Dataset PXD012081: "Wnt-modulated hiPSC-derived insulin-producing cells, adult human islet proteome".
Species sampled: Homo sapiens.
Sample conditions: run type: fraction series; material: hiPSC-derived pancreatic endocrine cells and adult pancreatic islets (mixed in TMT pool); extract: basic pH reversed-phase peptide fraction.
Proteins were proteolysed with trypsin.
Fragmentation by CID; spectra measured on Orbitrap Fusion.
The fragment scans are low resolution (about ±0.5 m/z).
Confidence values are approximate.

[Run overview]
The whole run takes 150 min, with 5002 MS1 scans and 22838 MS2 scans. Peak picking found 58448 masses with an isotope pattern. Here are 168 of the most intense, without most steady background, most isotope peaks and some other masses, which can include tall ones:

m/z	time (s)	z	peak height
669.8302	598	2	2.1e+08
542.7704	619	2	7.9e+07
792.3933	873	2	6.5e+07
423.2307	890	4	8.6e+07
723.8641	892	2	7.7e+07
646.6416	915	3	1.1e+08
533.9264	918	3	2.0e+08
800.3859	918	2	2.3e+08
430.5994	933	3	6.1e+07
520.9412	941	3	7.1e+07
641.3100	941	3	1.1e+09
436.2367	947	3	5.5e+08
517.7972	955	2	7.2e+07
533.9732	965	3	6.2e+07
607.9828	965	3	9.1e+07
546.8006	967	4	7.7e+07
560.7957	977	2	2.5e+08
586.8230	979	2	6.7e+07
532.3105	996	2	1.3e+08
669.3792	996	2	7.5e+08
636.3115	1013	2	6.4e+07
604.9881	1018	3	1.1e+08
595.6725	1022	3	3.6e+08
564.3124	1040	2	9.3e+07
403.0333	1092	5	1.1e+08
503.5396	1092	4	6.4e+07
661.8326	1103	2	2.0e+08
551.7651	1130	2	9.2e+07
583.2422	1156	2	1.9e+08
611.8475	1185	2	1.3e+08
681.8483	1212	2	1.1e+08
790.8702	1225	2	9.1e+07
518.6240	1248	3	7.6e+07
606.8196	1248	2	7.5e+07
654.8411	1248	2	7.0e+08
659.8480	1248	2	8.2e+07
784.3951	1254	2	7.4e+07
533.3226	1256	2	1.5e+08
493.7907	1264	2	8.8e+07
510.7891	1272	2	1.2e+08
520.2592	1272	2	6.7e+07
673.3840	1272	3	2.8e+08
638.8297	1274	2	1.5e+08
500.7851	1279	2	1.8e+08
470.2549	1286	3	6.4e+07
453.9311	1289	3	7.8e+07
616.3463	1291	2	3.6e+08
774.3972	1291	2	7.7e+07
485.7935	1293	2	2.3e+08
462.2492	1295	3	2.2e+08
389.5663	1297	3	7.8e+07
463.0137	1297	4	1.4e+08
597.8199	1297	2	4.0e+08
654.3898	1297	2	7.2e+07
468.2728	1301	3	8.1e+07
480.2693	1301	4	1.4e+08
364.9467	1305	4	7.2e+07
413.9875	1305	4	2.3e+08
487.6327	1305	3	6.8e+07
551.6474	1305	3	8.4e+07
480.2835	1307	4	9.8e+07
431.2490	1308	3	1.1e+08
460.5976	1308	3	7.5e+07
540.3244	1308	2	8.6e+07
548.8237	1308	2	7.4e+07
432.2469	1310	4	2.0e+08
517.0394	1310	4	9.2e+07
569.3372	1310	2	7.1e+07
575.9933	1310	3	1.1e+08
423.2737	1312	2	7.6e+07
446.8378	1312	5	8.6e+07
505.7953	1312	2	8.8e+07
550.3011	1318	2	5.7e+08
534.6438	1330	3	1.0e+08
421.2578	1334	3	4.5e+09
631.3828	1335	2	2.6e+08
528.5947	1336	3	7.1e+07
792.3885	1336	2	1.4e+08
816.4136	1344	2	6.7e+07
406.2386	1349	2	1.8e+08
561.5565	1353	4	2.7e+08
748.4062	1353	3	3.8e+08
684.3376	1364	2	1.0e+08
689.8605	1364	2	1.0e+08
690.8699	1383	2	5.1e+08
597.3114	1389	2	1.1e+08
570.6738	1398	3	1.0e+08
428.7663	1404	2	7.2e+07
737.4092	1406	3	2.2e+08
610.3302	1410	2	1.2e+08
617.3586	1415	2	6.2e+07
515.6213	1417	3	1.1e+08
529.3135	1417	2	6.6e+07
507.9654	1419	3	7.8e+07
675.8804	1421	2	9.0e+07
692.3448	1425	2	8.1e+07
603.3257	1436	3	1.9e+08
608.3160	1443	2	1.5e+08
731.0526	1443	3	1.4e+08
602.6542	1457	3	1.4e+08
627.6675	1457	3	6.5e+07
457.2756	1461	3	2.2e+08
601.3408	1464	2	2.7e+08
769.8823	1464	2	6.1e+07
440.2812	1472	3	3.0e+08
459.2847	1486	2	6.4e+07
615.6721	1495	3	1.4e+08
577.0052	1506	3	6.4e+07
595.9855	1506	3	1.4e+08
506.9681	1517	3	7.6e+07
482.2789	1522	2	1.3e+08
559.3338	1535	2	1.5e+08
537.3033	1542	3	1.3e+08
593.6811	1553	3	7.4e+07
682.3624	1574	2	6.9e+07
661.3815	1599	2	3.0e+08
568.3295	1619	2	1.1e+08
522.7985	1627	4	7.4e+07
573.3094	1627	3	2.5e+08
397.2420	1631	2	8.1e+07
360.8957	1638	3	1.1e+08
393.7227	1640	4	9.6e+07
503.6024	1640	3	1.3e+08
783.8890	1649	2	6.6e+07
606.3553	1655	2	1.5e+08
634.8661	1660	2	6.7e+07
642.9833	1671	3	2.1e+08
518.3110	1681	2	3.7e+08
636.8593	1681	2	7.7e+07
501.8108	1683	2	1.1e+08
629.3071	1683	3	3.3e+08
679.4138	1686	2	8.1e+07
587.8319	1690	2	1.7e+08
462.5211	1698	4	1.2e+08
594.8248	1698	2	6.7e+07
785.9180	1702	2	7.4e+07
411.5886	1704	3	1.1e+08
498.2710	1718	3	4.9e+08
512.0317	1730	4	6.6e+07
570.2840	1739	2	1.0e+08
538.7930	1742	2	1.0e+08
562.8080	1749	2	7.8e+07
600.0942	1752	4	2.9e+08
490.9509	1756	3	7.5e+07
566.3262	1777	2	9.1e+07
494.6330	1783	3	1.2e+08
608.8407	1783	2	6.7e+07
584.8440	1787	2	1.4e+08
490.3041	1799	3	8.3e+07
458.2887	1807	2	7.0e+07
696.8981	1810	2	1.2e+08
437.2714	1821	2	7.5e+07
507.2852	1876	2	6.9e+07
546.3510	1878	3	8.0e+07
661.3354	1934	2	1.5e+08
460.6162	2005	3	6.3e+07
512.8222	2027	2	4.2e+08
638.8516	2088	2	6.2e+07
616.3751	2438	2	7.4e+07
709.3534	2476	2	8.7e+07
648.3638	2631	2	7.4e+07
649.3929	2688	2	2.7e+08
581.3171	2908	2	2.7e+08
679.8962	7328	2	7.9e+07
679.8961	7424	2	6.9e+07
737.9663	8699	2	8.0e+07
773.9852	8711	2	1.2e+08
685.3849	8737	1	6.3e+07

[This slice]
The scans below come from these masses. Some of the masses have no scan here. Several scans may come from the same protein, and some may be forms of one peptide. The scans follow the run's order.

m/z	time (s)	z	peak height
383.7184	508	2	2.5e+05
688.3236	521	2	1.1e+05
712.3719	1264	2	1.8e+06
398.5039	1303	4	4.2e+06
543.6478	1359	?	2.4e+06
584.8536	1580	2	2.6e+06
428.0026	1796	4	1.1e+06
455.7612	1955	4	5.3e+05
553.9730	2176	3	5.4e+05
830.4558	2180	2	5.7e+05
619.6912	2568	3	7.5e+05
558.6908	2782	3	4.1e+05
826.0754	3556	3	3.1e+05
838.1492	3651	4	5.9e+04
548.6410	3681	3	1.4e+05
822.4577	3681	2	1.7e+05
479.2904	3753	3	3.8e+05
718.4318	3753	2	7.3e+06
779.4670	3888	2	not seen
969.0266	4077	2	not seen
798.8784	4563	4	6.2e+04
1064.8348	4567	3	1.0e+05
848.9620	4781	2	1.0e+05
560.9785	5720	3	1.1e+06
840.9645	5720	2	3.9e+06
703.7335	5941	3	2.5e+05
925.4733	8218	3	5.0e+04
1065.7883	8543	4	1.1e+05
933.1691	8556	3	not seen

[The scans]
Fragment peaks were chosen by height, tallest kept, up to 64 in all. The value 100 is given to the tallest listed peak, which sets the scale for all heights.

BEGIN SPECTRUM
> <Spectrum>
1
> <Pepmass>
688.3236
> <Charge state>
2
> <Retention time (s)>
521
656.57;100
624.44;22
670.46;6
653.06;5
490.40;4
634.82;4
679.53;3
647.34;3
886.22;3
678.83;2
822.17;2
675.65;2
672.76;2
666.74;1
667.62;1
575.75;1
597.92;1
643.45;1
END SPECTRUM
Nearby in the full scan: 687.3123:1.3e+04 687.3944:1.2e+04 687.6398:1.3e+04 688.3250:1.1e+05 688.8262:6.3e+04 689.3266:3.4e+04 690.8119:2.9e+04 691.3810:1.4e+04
Peak labels:
624.44 b3
490.40 y2
679.53 precursor-18(2+)
886.22 b5
Peptide: [+229.1629]-M[+15.9949]SC[+57.0215]M[+15.9949]DNK[+229.1629] (highly likely, 90%)
Protein: Filamin-A (FLNA, P21333)

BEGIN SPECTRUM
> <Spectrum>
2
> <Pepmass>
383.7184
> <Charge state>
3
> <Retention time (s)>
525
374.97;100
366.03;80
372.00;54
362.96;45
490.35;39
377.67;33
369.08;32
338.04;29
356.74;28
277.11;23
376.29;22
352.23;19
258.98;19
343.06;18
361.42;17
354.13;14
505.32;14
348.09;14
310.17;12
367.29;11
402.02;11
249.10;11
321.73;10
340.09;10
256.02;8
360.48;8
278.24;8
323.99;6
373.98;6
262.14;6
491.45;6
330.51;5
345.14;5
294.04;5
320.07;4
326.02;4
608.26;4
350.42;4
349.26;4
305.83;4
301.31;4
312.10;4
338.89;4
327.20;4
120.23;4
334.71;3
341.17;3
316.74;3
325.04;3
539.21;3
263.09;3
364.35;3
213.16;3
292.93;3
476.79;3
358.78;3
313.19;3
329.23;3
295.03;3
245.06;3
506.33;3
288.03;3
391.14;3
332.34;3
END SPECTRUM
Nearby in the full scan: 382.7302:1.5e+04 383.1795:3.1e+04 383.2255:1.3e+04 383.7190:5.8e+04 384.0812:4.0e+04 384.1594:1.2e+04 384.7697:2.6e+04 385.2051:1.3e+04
Peak labels: no ion series assigned
Peptide: unassigned

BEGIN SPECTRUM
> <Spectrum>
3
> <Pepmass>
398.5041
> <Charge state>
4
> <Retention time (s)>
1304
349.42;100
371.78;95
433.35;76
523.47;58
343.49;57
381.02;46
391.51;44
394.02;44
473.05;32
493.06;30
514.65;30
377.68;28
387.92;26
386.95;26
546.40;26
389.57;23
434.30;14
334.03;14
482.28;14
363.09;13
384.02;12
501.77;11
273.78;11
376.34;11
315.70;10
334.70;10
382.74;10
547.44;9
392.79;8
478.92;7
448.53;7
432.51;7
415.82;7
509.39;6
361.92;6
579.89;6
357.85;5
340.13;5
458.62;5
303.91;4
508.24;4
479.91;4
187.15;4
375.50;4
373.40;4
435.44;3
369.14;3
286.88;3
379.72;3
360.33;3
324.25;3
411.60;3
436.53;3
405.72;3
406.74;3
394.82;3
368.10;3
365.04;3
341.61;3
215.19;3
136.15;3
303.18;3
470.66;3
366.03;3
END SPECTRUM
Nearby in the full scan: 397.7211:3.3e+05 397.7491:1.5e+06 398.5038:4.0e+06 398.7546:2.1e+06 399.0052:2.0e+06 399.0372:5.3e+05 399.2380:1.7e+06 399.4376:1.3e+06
Peak labels:
433.35 y2
523.47 b5(2+)
381.02 y5(2+)
394.02 precursor-18(4+)
473.05 b4(2+)
546.40 y3
434.30 y2 iso1
273.78 y3(2+)
376.34 y1
547.44 y3 iso1
Peptide: [+229.1629]-EK[+229.1629]DLTLGK[+229.1629] (more likely than not, 80%)
Protein: Mixed lineage kinase domain-like protein (MLKL, Q8NB16), if the peptide is right

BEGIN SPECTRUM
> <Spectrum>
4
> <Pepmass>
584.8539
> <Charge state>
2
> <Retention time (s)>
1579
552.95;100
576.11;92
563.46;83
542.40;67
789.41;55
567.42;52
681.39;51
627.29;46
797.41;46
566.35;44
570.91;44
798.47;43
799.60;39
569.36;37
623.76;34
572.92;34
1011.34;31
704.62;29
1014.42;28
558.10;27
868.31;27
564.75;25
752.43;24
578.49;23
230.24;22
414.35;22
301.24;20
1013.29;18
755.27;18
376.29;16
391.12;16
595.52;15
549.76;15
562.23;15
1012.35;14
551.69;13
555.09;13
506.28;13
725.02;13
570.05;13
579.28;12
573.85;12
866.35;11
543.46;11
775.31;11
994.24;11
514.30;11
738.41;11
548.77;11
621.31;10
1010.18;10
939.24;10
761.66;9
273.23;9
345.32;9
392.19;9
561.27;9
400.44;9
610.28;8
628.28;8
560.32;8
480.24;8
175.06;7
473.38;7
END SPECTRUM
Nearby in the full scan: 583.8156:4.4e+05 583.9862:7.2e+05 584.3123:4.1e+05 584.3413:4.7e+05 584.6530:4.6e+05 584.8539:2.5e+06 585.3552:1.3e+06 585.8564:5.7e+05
Peak labels:
576.11 precursor-18(2+)
542.40 b3
627.29 y5
868.31 y7
752.43 b5
414.35 b2
301.24 b1
755.27 y6
866.35 b6
543.46 b3 iso1
514.30 a3
621.31 b4-18
273.23 a1
610.28 y5-17
628.28 y5 iso1
175.06 y1
Peptide: [+229.1629]-ALQPLNQR (almost certain, 99%)
Protein: Carbonic anhydrase 14 (CA14, Q9ULX7)

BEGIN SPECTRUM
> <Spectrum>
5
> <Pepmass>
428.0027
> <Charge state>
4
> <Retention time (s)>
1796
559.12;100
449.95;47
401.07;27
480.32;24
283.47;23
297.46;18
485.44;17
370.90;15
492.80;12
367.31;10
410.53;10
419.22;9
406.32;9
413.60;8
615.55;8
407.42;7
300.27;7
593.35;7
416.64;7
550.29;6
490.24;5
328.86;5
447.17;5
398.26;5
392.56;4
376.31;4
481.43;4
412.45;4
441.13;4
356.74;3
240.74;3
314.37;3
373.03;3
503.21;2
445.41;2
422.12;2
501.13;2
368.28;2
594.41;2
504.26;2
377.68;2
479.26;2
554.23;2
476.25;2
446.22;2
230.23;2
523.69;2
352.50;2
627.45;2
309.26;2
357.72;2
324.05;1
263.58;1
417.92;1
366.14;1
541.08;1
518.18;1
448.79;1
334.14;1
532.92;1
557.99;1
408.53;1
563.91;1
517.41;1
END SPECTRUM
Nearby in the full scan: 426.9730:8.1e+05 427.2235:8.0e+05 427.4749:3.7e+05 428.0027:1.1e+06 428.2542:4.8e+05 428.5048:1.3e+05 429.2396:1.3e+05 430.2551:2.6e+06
Peak labels:
559.12 y8(2+)
449.95 y6(2+)
401.07 y5(2+)
480.32 b2
297.46 b3(2+)
485.44 y7(2+)
370.90 b4(2+)
367.31 b1
406.32 b5(2+)
615.55 y9(2+)
593.35 b3
490.24 y2
376.31 y1
481.43 b2 iso1
368.28 b1 iso1
594.41 b3 iso1
Peptide: [+229.1629]-HIIFAPSSHNK[+229.1629] (almost certain, 99%)
Protein: N-acetylated-alpha-linked acidic dipeptidase 2 (NAALAD2, Q9Y3Q0)

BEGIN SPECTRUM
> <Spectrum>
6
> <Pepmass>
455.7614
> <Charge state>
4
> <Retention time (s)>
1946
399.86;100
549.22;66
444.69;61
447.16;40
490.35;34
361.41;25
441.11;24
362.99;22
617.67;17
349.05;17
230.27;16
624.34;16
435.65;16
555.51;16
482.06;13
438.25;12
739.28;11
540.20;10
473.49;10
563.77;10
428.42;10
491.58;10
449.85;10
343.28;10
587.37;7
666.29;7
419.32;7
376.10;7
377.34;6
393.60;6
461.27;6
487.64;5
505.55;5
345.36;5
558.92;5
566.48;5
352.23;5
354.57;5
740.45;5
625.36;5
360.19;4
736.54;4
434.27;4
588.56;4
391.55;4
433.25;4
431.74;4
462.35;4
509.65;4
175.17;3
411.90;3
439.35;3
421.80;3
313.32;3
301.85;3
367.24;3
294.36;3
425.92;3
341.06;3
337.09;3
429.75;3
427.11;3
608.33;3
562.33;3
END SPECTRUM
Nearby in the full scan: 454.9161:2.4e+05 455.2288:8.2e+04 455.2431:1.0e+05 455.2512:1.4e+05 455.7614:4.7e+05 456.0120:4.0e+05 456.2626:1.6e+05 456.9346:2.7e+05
Peak labels:
399.86 b6(3+)
549.22 y7(2+)
444.69 y9(3+)
490.35 b2
361.41 b5(3+) or y6-18(2+)
362.99 b4(2+)
617.67 y8(2+)
624.34 y5
739.28 y6
343.28 y3-17
587.37 b3
461.27 y4
740.45 y6 iso1
625.36 y5 iso1
360.19 y3
175.17 y1
Peptide: [+229.1629]-FIPHK[+229.1629]DYTANR (almost certain, 99%)
Protein: Mini-chromosome maintenance complex-binding protein (MCMBP, Q9BTE3)

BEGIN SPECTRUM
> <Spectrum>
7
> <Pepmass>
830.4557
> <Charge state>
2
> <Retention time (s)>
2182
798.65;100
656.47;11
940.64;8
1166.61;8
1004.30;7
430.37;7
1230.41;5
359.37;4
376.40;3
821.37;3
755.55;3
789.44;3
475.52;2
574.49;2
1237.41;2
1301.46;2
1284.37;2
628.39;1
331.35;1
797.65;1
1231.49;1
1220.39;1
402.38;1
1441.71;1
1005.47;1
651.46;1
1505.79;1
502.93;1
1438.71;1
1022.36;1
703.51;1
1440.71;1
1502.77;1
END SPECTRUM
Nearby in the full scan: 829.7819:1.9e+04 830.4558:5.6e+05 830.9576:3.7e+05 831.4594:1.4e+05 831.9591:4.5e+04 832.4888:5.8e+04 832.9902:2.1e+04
Peak labels:
656.47 b4
940.64 b7-17
430.37 b2
376.40 y1
821.37 precursor-18(2+)
475.52 y2
574.49 y3
703.51 y4
Peptide: [+229.1629]-EAPEPGM[+15.9949]EVVK[+229.1629] (almost certain, 99%)
Protein: Phosphoribosylformylglycinamidine synthase (PFAS, O15067)

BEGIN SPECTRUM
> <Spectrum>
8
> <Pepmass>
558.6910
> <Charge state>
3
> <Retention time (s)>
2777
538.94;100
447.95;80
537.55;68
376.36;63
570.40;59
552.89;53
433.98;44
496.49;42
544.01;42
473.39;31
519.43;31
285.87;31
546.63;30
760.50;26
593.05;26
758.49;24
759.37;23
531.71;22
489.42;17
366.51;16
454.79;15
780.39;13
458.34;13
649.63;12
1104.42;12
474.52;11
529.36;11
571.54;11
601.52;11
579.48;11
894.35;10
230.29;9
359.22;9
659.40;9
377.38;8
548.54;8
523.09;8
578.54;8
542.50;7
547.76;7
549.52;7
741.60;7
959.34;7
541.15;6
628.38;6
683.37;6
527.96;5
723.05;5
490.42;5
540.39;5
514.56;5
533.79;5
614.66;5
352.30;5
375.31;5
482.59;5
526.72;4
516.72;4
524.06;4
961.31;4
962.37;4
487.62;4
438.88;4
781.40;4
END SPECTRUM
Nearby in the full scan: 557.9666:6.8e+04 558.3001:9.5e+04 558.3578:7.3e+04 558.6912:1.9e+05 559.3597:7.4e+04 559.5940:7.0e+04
Peak labels:
447.95 b4(2+)
376.36 y1
570.40 y3
496.49 b5(2+)
544.01 b6-18(2+) or y8(2+)
473.39 y2
285.87 y3(2+)
366.51 b3(2+)
780.39 y5
474.52 y2 iso1
571.54 y3 iso1
601.52 b7(2+)
894.35 b4
359.22 y1-17
377.38 y1 iso1
683.37 y4
438.88 b4-18(2+)
781.40 y5 iso1
Peptide: [+229.1629]-K[+229.1629]GSYPLPPK[+229.1629] (almost certain, 99%)
Protein: Galactocerebrosidase (GALC, P54803)

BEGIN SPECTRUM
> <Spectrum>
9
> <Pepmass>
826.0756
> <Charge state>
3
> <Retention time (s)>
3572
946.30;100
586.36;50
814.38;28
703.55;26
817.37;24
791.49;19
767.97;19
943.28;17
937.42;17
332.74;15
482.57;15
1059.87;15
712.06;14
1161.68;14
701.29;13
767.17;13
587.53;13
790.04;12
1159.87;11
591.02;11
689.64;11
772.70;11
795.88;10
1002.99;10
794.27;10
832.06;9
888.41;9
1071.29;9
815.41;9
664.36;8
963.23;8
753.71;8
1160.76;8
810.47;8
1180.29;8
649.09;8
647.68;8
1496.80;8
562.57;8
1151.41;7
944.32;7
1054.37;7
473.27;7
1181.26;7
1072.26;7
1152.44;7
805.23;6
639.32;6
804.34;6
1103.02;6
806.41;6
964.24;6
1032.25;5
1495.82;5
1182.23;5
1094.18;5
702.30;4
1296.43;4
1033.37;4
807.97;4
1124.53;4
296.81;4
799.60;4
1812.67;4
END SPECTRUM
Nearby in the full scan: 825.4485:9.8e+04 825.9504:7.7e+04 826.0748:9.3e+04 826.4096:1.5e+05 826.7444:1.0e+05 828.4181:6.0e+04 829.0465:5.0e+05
Peak labels:
946.30 b14(2+)
586.36 y5
814.38 y7
703.55 b10(2+)
817.37 b5-17
943.28 y8
937.42 b14-17(2+) or b14-18(2+)
332.74 b3(2+)
482.57 b6(2+)
1059.87 b16(2+)
701.29 y6
767.17 b11(2+)
587.53 y5 iso1
591.02 b8(2+)
832.06 b12(2+)
888.41 b13(2+)
1071.29 y9
815.41 y7 iso1
664.36 b3
963.23 b6
649.09 y11(2+)
562.57 b7(2+)
1151.41 b18(2+)
944.32 y8 iso1
1054.37 y9-17
473.27 y4
1072.26 y9 iso1
639.32 b9(2+)
1103.02 b17(2+)
964.24 b6 iso1
1094.18 b17-18(2+)
702.30 y6 iso1
1296.43 y11
1812.67 y16
Peptide: [+229.1629]-YRDVAEC[+57.0215]GPQQELDLNSPR (almost certain, 99%)
Protein: Mini-chromosome maintenance complex-binding protein (MCMBP, Q9BTE3)

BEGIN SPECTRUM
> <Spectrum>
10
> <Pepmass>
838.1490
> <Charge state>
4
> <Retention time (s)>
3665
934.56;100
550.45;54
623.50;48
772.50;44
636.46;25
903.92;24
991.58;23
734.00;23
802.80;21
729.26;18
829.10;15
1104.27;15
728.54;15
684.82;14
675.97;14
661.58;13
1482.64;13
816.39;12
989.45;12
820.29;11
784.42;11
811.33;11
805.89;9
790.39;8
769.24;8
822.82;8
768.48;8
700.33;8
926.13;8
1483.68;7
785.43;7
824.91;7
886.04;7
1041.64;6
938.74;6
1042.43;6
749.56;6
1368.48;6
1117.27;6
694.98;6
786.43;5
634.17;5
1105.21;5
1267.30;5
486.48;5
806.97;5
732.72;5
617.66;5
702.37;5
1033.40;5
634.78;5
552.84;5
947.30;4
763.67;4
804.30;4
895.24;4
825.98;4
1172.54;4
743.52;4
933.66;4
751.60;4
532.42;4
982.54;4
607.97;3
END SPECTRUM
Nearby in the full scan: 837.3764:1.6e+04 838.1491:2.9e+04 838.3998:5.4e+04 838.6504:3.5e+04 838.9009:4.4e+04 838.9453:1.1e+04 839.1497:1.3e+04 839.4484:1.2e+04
Peak labels:
934.56 y16(2+)
550.45 y8(2+)
623.50 y16(3+)
772.50 y13(2+)
636.46 y10(2+)
903.92 b13(2+)
991.58 y17(2+)
729.26 y12(2+)
829.10 y14(2+)
1104.27 b7
684.82 b9(2+)
661.58 y17(3+)
1482.64 b10
989.45 b6
790.39 b11(2+)
700.33 y11(2+)
1483.68 b10 iso1
886.04 y15(2+)
1368.48 b9
1105.21 b7 iso1
702.37 b4
743.52 y4
532.42 y2
607.97 y9(2+)
Peptide: [+229.1629]-NDQDTWDYTNPNLSGQGDPGSN[+0.9840]PNK[+229.1629]R (about even, 45%); [+229.1629]-NDQDTWDYTNPNLSGQGDPGSNPN[+0.9840]K[+229.1629]R (about even, 45%)
Protein: Heterogeneous nuclear ribonucleoprotein L (HNRNPL, P14866)

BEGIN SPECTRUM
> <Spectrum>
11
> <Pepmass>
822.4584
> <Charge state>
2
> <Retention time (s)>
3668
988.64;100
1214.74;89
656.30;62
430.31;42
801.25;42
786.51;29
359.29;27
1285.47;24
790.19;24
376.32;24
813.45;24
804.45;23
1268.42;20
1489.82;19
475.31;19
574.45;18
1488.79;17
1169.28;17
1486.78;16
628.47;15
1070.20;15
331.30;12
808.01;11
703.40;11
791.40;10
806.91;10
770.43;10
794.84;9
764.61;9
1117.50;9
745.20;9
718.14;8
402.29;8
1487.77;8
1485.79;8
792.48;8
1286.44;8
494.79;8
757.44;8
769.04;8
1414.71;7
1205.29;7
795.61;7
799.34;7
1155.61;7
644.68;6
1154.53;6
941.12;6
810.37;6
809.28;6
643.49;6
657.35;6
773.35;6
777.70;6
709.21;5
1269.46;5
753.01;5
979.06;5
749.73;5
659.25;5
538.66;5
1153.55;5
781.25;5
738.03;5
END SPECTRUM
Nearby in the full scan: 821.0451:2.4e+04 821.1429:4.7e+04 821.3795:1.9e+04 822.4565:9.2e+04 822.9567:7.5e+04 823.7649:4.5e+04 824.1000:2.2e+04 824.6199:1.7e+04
Relative to scan 7, this peptide measures about 15.99 Da lighter. Shared peaks include scan 7's b2, b4, y1, y2, y3 and y4.
Peak labels:
988.64 y7
1214.74 y9
656.30 b4
430.31 b2
359.29 b1 or y1-17
1285.47 y10
376.32 y1
813.45 precursor-18(2+)
1268.42 b10
475.31 y2
574.45 y3
628.47 a4
331.30 a1
703.40 y4
1117.50 y8
402.29 a2
1286.44 y10 iso1
494.79 y7(2+)
810.37 b6
643.49 y10(2+)
657.35 b4 iso1
1269.46 b10 iso1
Peptide: [+229.1629]-EAPEPGMEVVK[+229.1629] (almost certain, 99%)
Protein: Phosphoribosylformylglycinamidine synthase (PFAS, O15067)

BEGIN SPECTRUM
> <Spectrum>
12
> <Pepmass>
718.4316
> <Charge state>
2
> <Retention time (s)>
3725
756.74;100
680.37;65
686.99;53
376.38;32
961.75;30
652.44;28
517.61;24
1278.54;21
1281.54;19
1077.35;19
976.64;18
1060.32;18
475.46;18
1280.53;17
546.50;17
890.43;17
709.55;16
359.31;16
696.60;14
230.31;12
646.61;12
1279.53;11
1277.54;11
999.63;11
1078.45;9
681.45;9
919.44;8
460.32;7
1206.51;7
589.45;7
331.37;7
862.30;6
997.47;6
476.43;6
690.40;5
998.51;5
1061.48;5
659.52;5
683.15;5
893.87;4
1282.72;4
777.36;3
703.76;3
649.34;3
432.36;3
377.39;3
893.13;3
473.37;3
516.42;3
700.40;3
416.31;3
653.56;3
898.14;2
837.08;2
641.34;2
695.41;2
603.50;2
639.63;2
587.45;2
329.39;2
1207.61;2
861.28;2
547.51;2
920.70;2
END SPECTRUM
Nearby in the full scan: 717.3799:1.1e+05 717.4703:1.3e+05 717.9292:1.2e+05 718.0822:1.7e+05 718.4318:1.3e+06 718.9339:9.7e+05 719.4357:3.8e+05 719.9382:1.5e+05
Peak labels:
756.74 y5
680.37 b4
376.38 y1
961.75 b7
652.44 a4
517.61 b3
976.64 y7
475.46 y2
546.50 y3
890.43 b6
709.55 precursor-18(2+)
359.31 b1
681.45 b4 iso1
919.44 y6
460.32 b2
331.37 a1
476.43 y2 iso1
659.52 y4
777.36 b5
432.36 a2
377.39 y1 iso1
547.51 y3 iso1
Peptide: [+229.1629]-ETGYPLAVK[+229.1629] (almost certain, 99%)
Protein: Ubiquitin carboxyl-terminal hydrolase 5 (USP5, P45974)

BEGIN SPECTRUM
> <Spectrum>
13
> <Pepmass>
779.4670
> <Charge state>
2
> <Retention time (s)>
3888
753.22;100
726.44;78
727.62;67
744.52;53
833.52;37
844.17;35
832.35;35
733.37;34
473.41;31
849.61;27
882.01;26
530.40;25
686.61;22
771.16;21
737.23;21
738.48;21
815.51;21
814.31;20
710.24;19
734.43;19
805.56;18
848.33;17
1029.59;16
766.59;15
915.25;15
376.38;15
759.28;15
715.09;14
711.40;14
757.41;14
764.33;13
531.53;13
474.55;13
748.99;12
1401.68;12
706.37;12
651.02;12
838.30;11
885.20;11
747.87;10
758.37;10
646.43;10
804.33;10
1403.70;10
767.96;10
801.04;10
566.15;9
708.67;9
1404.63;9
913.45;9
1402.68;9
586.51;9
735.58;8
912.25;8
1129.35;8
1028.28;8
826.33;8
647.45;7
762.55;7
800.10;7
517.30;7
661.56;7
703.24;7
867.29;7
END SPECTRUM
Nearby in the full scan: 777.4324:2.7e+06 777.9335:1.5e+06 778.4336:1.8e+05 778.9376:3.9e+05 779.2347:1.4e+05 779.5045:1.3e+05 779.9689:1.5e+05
Peak labels:
726.44 y5
832.35 b6
733.37 b5
473.41 y2
530.40 y3
814.31 b6-18
734.43 b5 iso1
376.38 y1
474.55 y2 iso1
646.43 b4
517.30 b3
Peptide: [+229.1629]-SISESVPVGPK[+229.1629] (almost certain, 99%)
Protein: Ubiquitin carboxyl-terminal hydrolase 5 (USP5, P45974)

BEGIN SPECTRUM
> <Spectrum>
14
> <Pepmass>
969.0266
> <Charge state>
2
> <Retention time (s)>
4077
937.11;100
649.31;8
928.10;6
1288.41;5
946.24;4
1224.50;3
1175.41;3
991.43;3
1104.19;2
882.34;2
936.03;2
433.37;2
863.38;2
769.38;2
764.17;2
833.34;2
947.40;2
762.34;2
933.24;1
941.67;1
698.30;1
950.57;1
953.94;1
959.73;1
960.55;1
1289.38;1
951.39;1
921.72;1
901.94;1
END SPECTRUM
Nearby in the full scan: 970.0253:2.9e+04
Peak labels:
946.24 b7
1175.41 y9
991.43 y7
433.37 y2
863.38 y6
947.40 b7 iso1
Peptide: [+229.1629]-M[+15.9949]SNALAIQVDSEGK[+229.1629] (almost certain, 99%)
Protein: SNW domain-containing protein 1 (SNW1, Q13573)

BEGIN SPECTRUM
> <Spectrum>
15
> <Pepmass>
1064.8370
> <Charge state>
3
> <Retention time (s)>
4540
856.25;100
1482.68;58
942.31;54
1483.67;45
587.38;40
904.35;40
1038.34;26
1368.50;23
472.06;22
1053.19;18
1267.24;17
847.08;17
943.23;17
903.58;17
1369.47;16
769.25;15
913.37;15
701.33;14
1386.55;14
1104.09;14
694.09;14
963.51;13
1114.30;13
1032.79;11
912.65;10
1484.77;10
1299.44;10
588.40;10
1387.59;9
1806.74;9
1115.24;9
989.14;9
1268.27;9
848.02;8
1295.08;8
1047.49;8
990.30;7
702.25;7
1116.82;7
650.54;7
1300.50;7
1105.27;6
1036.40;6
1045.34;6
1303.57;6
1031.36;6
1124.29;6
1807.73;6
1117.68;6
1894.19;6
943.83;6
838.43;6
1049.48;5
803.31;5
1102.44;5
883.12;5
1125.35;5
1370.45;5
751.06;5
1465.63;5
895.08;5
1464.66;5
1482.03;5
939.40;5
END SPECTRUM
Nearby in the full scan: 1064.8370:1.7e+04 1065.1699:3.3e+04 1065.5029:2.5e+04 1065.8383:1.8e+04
Peak labels:
856.25 y15(2+)
1482.68 b10
942.31 y7
1483.67 b10 iso1
587.38 y3
904.35 b13(2+)
1368.50 b9
472.06 y7(2+) or y2-18
1267.24 b8
847.08 y15-18(2+) or b12(2+)
943.23 y7 iso1
1369.47 b9 iso1
913.37 y16(2+)
701.33 y4
1386.55 y12
694.09 y12(2+)
963.51 y17(2+)
1114.30 y9
1299.44 y11
588.40 y3 iso1
1387.59 y12 iso1
1806.74 b13
1115.24 y9 iso1
989.14 b6
1268.27 b8 iso1
1116.82 b18-18(2+)
650.54 y11(2+)
1300.50 y11 iso1
1807.73 b13 iso1
838.43 b12-18(2+)
803.31 b5
1102.44 y19(2+)
1465.63 b10-17
1464.66 b10-18
Peptide: [+229.1629]-NDQDTWDYTNPNLSGQGDPGSNPNK[+229.1629] (almost certain, 99%)
Protein: Heterogeneous nuclear ribonucleoprotein L (HNRNPL, P14866)

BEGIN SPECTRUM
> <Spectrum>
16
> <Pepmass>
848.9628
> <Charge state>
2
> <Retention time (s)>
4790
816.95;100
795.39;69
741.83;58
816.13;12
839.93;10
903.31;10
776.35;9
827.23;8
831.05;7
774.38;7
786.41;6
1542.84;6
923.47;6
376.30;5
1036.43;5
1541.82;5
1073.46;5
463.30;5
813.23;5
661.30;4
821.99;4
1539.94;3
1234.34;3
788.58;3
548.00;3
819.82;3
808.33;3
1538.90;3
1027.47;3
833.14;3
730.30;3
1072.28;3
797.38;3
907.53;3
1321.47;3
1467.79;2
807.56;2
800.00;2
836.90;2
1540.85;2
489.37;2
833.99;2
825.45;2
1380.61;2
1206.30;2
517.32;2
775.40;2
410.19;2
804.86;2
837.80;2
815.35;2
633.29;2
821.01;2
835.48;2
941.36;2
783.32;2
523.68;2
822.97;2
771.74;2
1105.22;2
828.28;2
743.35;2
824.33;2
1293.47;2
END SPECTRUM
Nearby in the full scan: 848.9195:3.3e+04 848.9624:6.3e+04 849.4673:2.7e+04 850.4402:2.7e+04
Peak labels:
839.93 precursor-18(2+)
903.31 b7
776.35 y4-18
774.38 b6
923.47 y5
1036.43 y6
661.30 b5
1321.47 b10
1380.61 y10
775.40 b6 iso1
633.29 a5
Peptide: [+229.1629]-SSSGLLEW[+15.9949]ESK[+229.1629] (about even, 40%)
Protein: Heterogeneous nuclear ribonucleoprotein L (HNRNPL, P14866), if the peptide is right

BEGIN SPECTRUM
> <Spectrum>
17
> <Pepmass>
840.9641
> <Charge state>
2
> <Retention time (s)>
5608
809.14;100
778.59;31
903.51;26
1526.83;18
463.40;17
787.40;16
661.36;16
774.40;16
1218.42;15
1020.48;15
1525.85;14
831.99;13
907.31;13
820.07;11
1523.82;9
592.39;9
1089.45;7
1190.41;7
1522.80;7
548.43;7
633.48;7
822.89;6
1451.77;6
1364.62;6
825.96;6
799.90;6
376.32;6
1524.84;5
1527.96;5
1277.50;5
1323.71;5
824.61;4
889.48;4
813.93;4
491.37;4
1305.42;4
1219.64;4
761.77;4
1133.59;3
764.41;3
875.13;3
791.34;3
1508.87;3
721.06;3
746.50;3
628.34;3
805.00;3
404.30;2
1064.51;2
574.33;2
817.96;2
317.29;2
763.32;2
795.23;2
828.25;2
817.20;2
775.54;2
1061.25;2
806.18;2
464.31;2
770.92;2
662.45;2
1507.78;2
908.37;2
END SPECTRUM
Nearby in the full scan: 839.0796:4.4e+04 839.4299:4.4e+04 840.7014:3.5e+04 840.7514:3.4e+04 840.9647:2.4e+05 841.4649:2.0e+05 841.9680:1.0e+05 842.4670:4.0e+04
Peak labels:
778.59 y4
903.51 b7
463.40 y2
661.36 b5
774.40 b6
1218.42 b9
1020.48 y6
831.99 precursor-18(2+)
907.31 y5
592.39 y3
1089.45 b8
548.43 b4
1364.62 y10
889.48 y5-18
491.37 b3
1305.42 b10
1133.59 y7
746.50 a6
404.30 b2
574.33 y3-18
317.29 b1
775.54 b6 iso1
464.31 y2 iso1
662.45 b5 iso1
908.37 y5 iso1
Peptide: [+229.1629]-SSSGLLEWESK[+229.1629] (almost certain, 99%)
Protein: Heterogeneous nuclear ribonucleoprotein L (HNRNPL, P14866)

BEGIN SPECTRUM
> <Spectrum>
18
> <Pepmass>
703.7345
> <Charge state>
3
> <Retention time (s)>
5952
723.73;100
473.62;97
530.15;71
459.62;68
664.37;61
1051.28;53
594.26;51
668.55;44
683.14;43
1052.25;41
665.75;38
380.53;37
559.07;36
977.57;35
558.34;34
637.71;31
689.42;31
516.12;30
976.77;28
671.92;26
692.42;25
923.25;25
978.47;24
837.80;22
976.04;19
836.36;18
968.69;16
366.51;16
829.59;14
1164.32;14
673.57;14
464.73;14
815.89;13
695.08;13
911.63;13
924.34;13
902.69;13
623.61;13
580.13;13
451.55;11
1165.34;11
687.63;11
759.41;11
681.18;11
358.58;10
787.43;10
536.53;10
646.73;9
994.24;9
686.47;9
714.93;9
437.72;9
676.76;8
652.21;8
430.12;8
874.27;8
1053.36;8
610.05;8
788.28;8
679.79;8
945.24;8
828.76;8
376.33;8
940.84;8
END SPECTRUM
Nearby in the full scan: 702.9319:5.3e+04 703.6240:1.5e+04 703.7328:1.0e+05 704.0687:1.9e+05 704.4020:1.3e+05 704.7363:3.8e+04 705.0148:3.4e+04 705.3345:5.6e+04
Peak labels:
723.73 b10(2+)
473.62 b4(2+)
530.15 b5(2+)
664.37 y5
1051.28 y10
594.26 b7(2+)
1052.25 y10 iso1
665.75 b9(2+)
380.53 b3(2+)
559.07 a1
558.34 b6(2+)
637.71 b8(2+)
923.25 y8
837.80 b12(2+)
836.36 y7
1164.32 y11
911.63 b13(2+)
924.34 y8 iso1
1165.34 y11 iso1
759.41 b3
787.43 b11(2+)
994.24 y9
945.24 b4
828.76 b12-18(2+)
Peptide: [+229.1629]-K[+229.1629]ATWIGASGDQTFLR (almost certain, 99%)
Protein: E3 ubiquitin-protein ligase MYCBP2 (MYCBP2, O75592)

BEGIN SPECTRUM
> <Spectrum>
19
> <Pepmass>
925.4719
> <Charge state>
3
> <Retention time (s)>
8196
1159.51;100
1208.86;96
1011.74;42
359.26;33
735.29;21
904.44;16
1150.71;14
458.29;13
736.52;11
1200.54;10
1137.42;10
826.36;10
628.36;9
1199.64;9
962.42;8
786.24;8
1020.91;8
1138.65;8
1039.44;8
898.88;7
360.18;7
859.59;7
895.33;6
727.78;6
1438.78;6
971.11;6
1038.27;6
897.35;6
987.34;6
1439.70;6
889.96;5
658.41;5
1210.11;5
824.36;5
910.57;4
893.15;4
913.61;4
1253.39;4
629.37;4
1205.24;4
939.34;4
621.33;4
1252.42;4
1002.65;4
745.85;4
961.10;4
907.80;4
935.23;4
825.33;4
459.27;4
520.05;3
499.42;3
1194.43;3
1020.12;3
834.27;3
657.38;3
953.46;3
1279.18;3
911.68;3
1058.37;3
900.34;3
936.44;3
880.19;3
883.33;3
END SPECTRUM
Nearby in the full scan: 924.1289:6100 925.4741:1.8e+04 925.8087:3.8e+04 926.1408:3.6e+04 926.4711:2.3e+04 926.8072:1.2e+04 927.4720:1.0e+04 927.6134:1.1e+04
Peak labels:
1159.51 b20(2+)
1208.86 b21(2+)
1011.74 b18-18(2+)
359.26 y3
735.29 y6
458.29 y4
628.36 b4
1199.64 b21-18(2+)
962.42 b17-18(2+) or b17-17(2+)
1020.91 b18(2+)
360.18 y3 iso1
1438.78 b12
971.11 b17(2+)
1439.70 b12 iso1
629.37 b4 iso1
621.33 y5
459.27 y4 iso1
499.42 b3
Peptide: [+229.1629]-GLVEPVDVVDN[+0.9840]ADGTQTVNYVPSR (more likely than not, 75%); [+229.1629]-GLVEPVDVVDNADGTQ[+0.9840]TVNYVPSR (less likely, 5%)
Protein: Filamin-A (FLNA, P21333), if the peptide is right

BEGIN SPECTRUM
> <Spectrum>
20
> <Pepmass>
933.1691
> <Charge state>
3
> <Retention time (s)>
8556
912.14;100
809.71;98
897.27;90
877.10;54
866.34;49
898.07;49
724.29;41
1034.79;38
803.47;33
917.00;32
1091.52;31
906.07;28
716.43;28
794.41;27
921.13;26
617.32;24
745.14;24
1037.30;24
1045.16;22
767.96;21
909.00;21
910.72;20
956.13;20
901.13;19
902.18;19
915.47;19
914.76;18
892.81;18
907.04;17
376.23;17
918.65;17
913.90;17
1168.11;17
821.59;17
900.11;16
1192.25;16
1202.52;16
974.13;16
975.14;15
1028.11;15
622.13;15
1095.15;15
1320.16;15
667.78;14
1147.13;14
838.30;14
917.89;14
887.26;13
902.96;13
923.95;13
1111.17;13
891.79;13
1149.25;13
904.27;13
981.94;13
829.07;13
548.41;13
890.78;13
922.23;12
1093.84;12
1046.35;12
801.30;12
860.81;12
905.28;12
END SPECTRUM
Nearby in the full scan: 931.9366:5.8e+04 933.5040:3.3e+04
Peak labels:
912.14 b14(2+)
877.10 b13(2+)
724.29 b10(2+) or y4
803.47 b12(2+)
617.32 b8(2+)
745.14 a3
1037.30 b16(2+)
1045.16 y7
767.96 b11(2+)
956.13 y6-18 or b15(2+)
901.13 b4
1168.11 b18(2+)
1192.25 y8
1202.52 b19-18(2+)
974.13 y6
667.78 b9(2+)
887.26 y5
1111.17 b17(2+)
1046.35 y7 iso1
Peptide: [+229.1629]-K[+229.1629]GEQTSSGTLSAFASYFNSK[+229.1629] (almost certain, 99%)
Protein: Disabled homolog 2 (DAB2, P98082)

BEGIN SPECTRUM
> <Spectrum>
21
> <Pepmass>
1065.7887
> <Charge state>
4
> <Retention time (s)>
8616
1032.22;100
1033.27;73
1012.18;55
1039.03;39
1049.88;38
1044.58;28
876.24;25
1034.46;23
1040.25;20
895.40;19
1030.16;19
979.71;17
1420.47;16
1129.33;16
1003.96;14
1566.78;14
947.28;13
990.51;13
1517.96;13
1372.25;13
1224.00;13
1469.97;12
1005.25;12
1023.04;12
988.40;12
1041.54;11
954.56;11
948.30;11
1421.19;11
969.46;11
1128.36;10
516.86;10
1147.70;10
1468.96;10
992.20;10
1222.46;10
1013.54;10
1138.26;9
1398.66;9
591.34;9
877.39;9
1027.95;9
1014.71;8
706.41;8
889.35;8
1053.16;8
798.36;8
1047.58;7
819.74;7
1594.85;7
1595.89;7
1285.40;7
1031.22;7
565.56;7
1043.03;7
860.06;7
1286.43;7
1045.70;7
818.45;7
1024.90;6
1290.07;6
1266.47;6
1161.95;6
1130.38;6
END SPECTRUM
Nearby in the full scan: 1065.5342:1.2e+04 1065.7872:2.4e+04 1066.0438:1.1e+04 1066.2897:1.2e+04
Peak labels:
1032.22 b7
1033.27 b7 iso1
1012.18 y26(3+)
876.24 y6
895.40 b6
1420.47 b11
1129.33 b8
947.28 y24(3+)
954.56 b25(3+)
969.46 b16(2+)
1128.36 b19(2+) or b29(3+)
516.86 b7(2+)
1147.70 b30(3+)
1468.96 y25(2+)
992.20 b26(3+)
1138.26 y8
1398.66 y10
591.34 y3
877.39 y6 iso1
706.41 y4
1594.85 y12
1595.89 y12 iso1
1285.40 y9
860.06 b22(3+)
1286.43 y9 iso1
1161.95 y19(2+)
1130.38 b8 iso1
Peptide: [+229.1629]-YGPQYGHPPPPPPPPEYGPHADSPVLM[+15.9949]VYGLDQSK[+229.1629] as its M+1 isotope (highly likely, 85%)
Protein: Heterogeneous nuclear ribonucleoprotein L (HNRNPL, P14866)

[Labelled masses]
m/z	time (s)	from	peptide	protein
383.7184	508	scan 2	unknown	-
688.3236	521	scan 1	[+229.1629]-M[+15.9949]SC[+57.0215]M[+15.9949]DNK[+229.1629]	FLNA
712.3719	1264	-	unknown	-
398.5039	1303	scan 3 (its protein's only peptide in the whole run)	[+229.1629]-EK[+229.1629]DLTLGK[+229.1629] (uncertain)	MLKL, if the peptide is right (rests on one peptide)
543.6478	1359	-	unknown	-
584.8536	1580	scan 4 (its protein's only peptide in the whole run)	[+229.1629]-ALQPLNQR	CA14 (rests on one peptide)
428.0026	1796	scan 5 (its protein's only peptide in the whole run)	[+229.1629]-HIIFAPSSHNK[+229.1629]	NAALAD2 (rests on one peptide)
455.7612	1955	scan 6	[+229.1629]-FIPHK[+229.1629]DYTANR	MCMBP
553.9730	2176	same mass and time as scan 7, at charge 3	[+229.1629]-EAPEPGM[+15.9949]EVVK[+229.1629]	PFAS
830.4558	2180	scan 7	[+229.1629]-EAPEPGM[+15.9949]EVVK[+229.1629]	PFAS
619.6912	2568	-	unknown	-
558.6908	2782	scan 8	[+229.1629]-K[+229.1629]GSYPLPPK[+229.1629]	GALC
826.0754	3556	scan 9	[+229.1629]-YRDVAEC[+57.0215]GPQQELDLNSPR	MCMBP
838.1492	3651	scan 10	[+229.1629]-NDQDTWDYTNPNLSGQGDPGSN[+0.9840]PNK[+229.1629]R (site uncertain)	HNRNPL
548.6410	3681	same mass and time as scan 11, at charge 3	[+229.1629]-EAPEPGMEVVK[+229.1629]	PFAS
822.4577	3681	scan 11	[+229.1629]-EAPEPGMEVVK[+229.1629]	PFAS
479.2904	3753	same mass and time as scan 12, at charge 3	[+229.1629]-ETGYPLAVK[+229.1629]	USP5
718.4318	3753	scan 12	[+229.1629]-ETGYPLAVK[+229.1629]	USP5
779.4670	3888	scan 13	[+229.1629]-SISESVPVGPK[+229.1629]	USP5
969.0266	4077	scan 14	[+229.1629]-M[+15.9949]SNALAIQVDSEGK[+229.1629]	SNW1
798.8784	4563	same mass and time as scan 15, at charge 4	[+229.1629]-NDQDTWDYTNPNLSGQGDPGSNPNK[+229.1629]	HNRNPL
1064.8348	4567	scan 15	[+229.1629]-NDQDTWDYTNPNLSGQGDPGSNPNK[+229.1629]	HNRNPL
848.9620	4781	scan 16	[+229.1629]-SSSGLLEW[+15.9949]ESK[+229.1629] (only a guess)	HNRNPL, if the peptide is right
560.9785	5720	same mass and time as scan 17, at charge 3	[+229.1629]-SSSGLLEWESK[+229.1629]	HNRNPL
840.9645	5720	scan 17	[+229.1629]-SSSGLLEWESK[+229.1629]	HNRNPL
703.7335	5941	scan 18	[+229.1629]-K[+229.1629]ATWIGASGDQTFLR	MYCBP2
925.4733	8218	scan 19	[+229.1629]-GLVEPVDVVDN[+0.9840]ADGTQTVNYVPSR (uncertain)	FLNA, if the peptide is right
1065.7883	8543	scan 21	[+229.1629]-YGPQYGHPPPPPPPPEYGPHADSPVLM[+15.9949]VYGLDQSK[+229.1629] as its M+1 isotope	HNRNPL
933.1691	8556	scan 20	[+229.1629]-K[+229.1629]GEQTSSGTLSAFASYFNSK[+229.1629]	DAB2

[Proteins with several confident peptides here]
- Scans 6 and 9: 2 peptides of Mini-chromosome maintenance complex-binding protein (MCMBP, Q9BTE3). These scans cover residues 102-120 and 432-442 of its 642 residues.
- Scans 10, 15, 17 and 21: 4 peptides of Heterogeneous nuclear ribonucleoprotein L (HNRNPL, P14866). These scans cover residues 278-303, 359-393 and 542-552 of its 589 residues. Scan 16 may belong here too.
- Scans 12 and 13: 2 peptides of Ubiquitin carboxyl-terminal hydrolase 5 (USP5, P45974). These scans cover residues 239-247 and 783-793 of its 858 residues.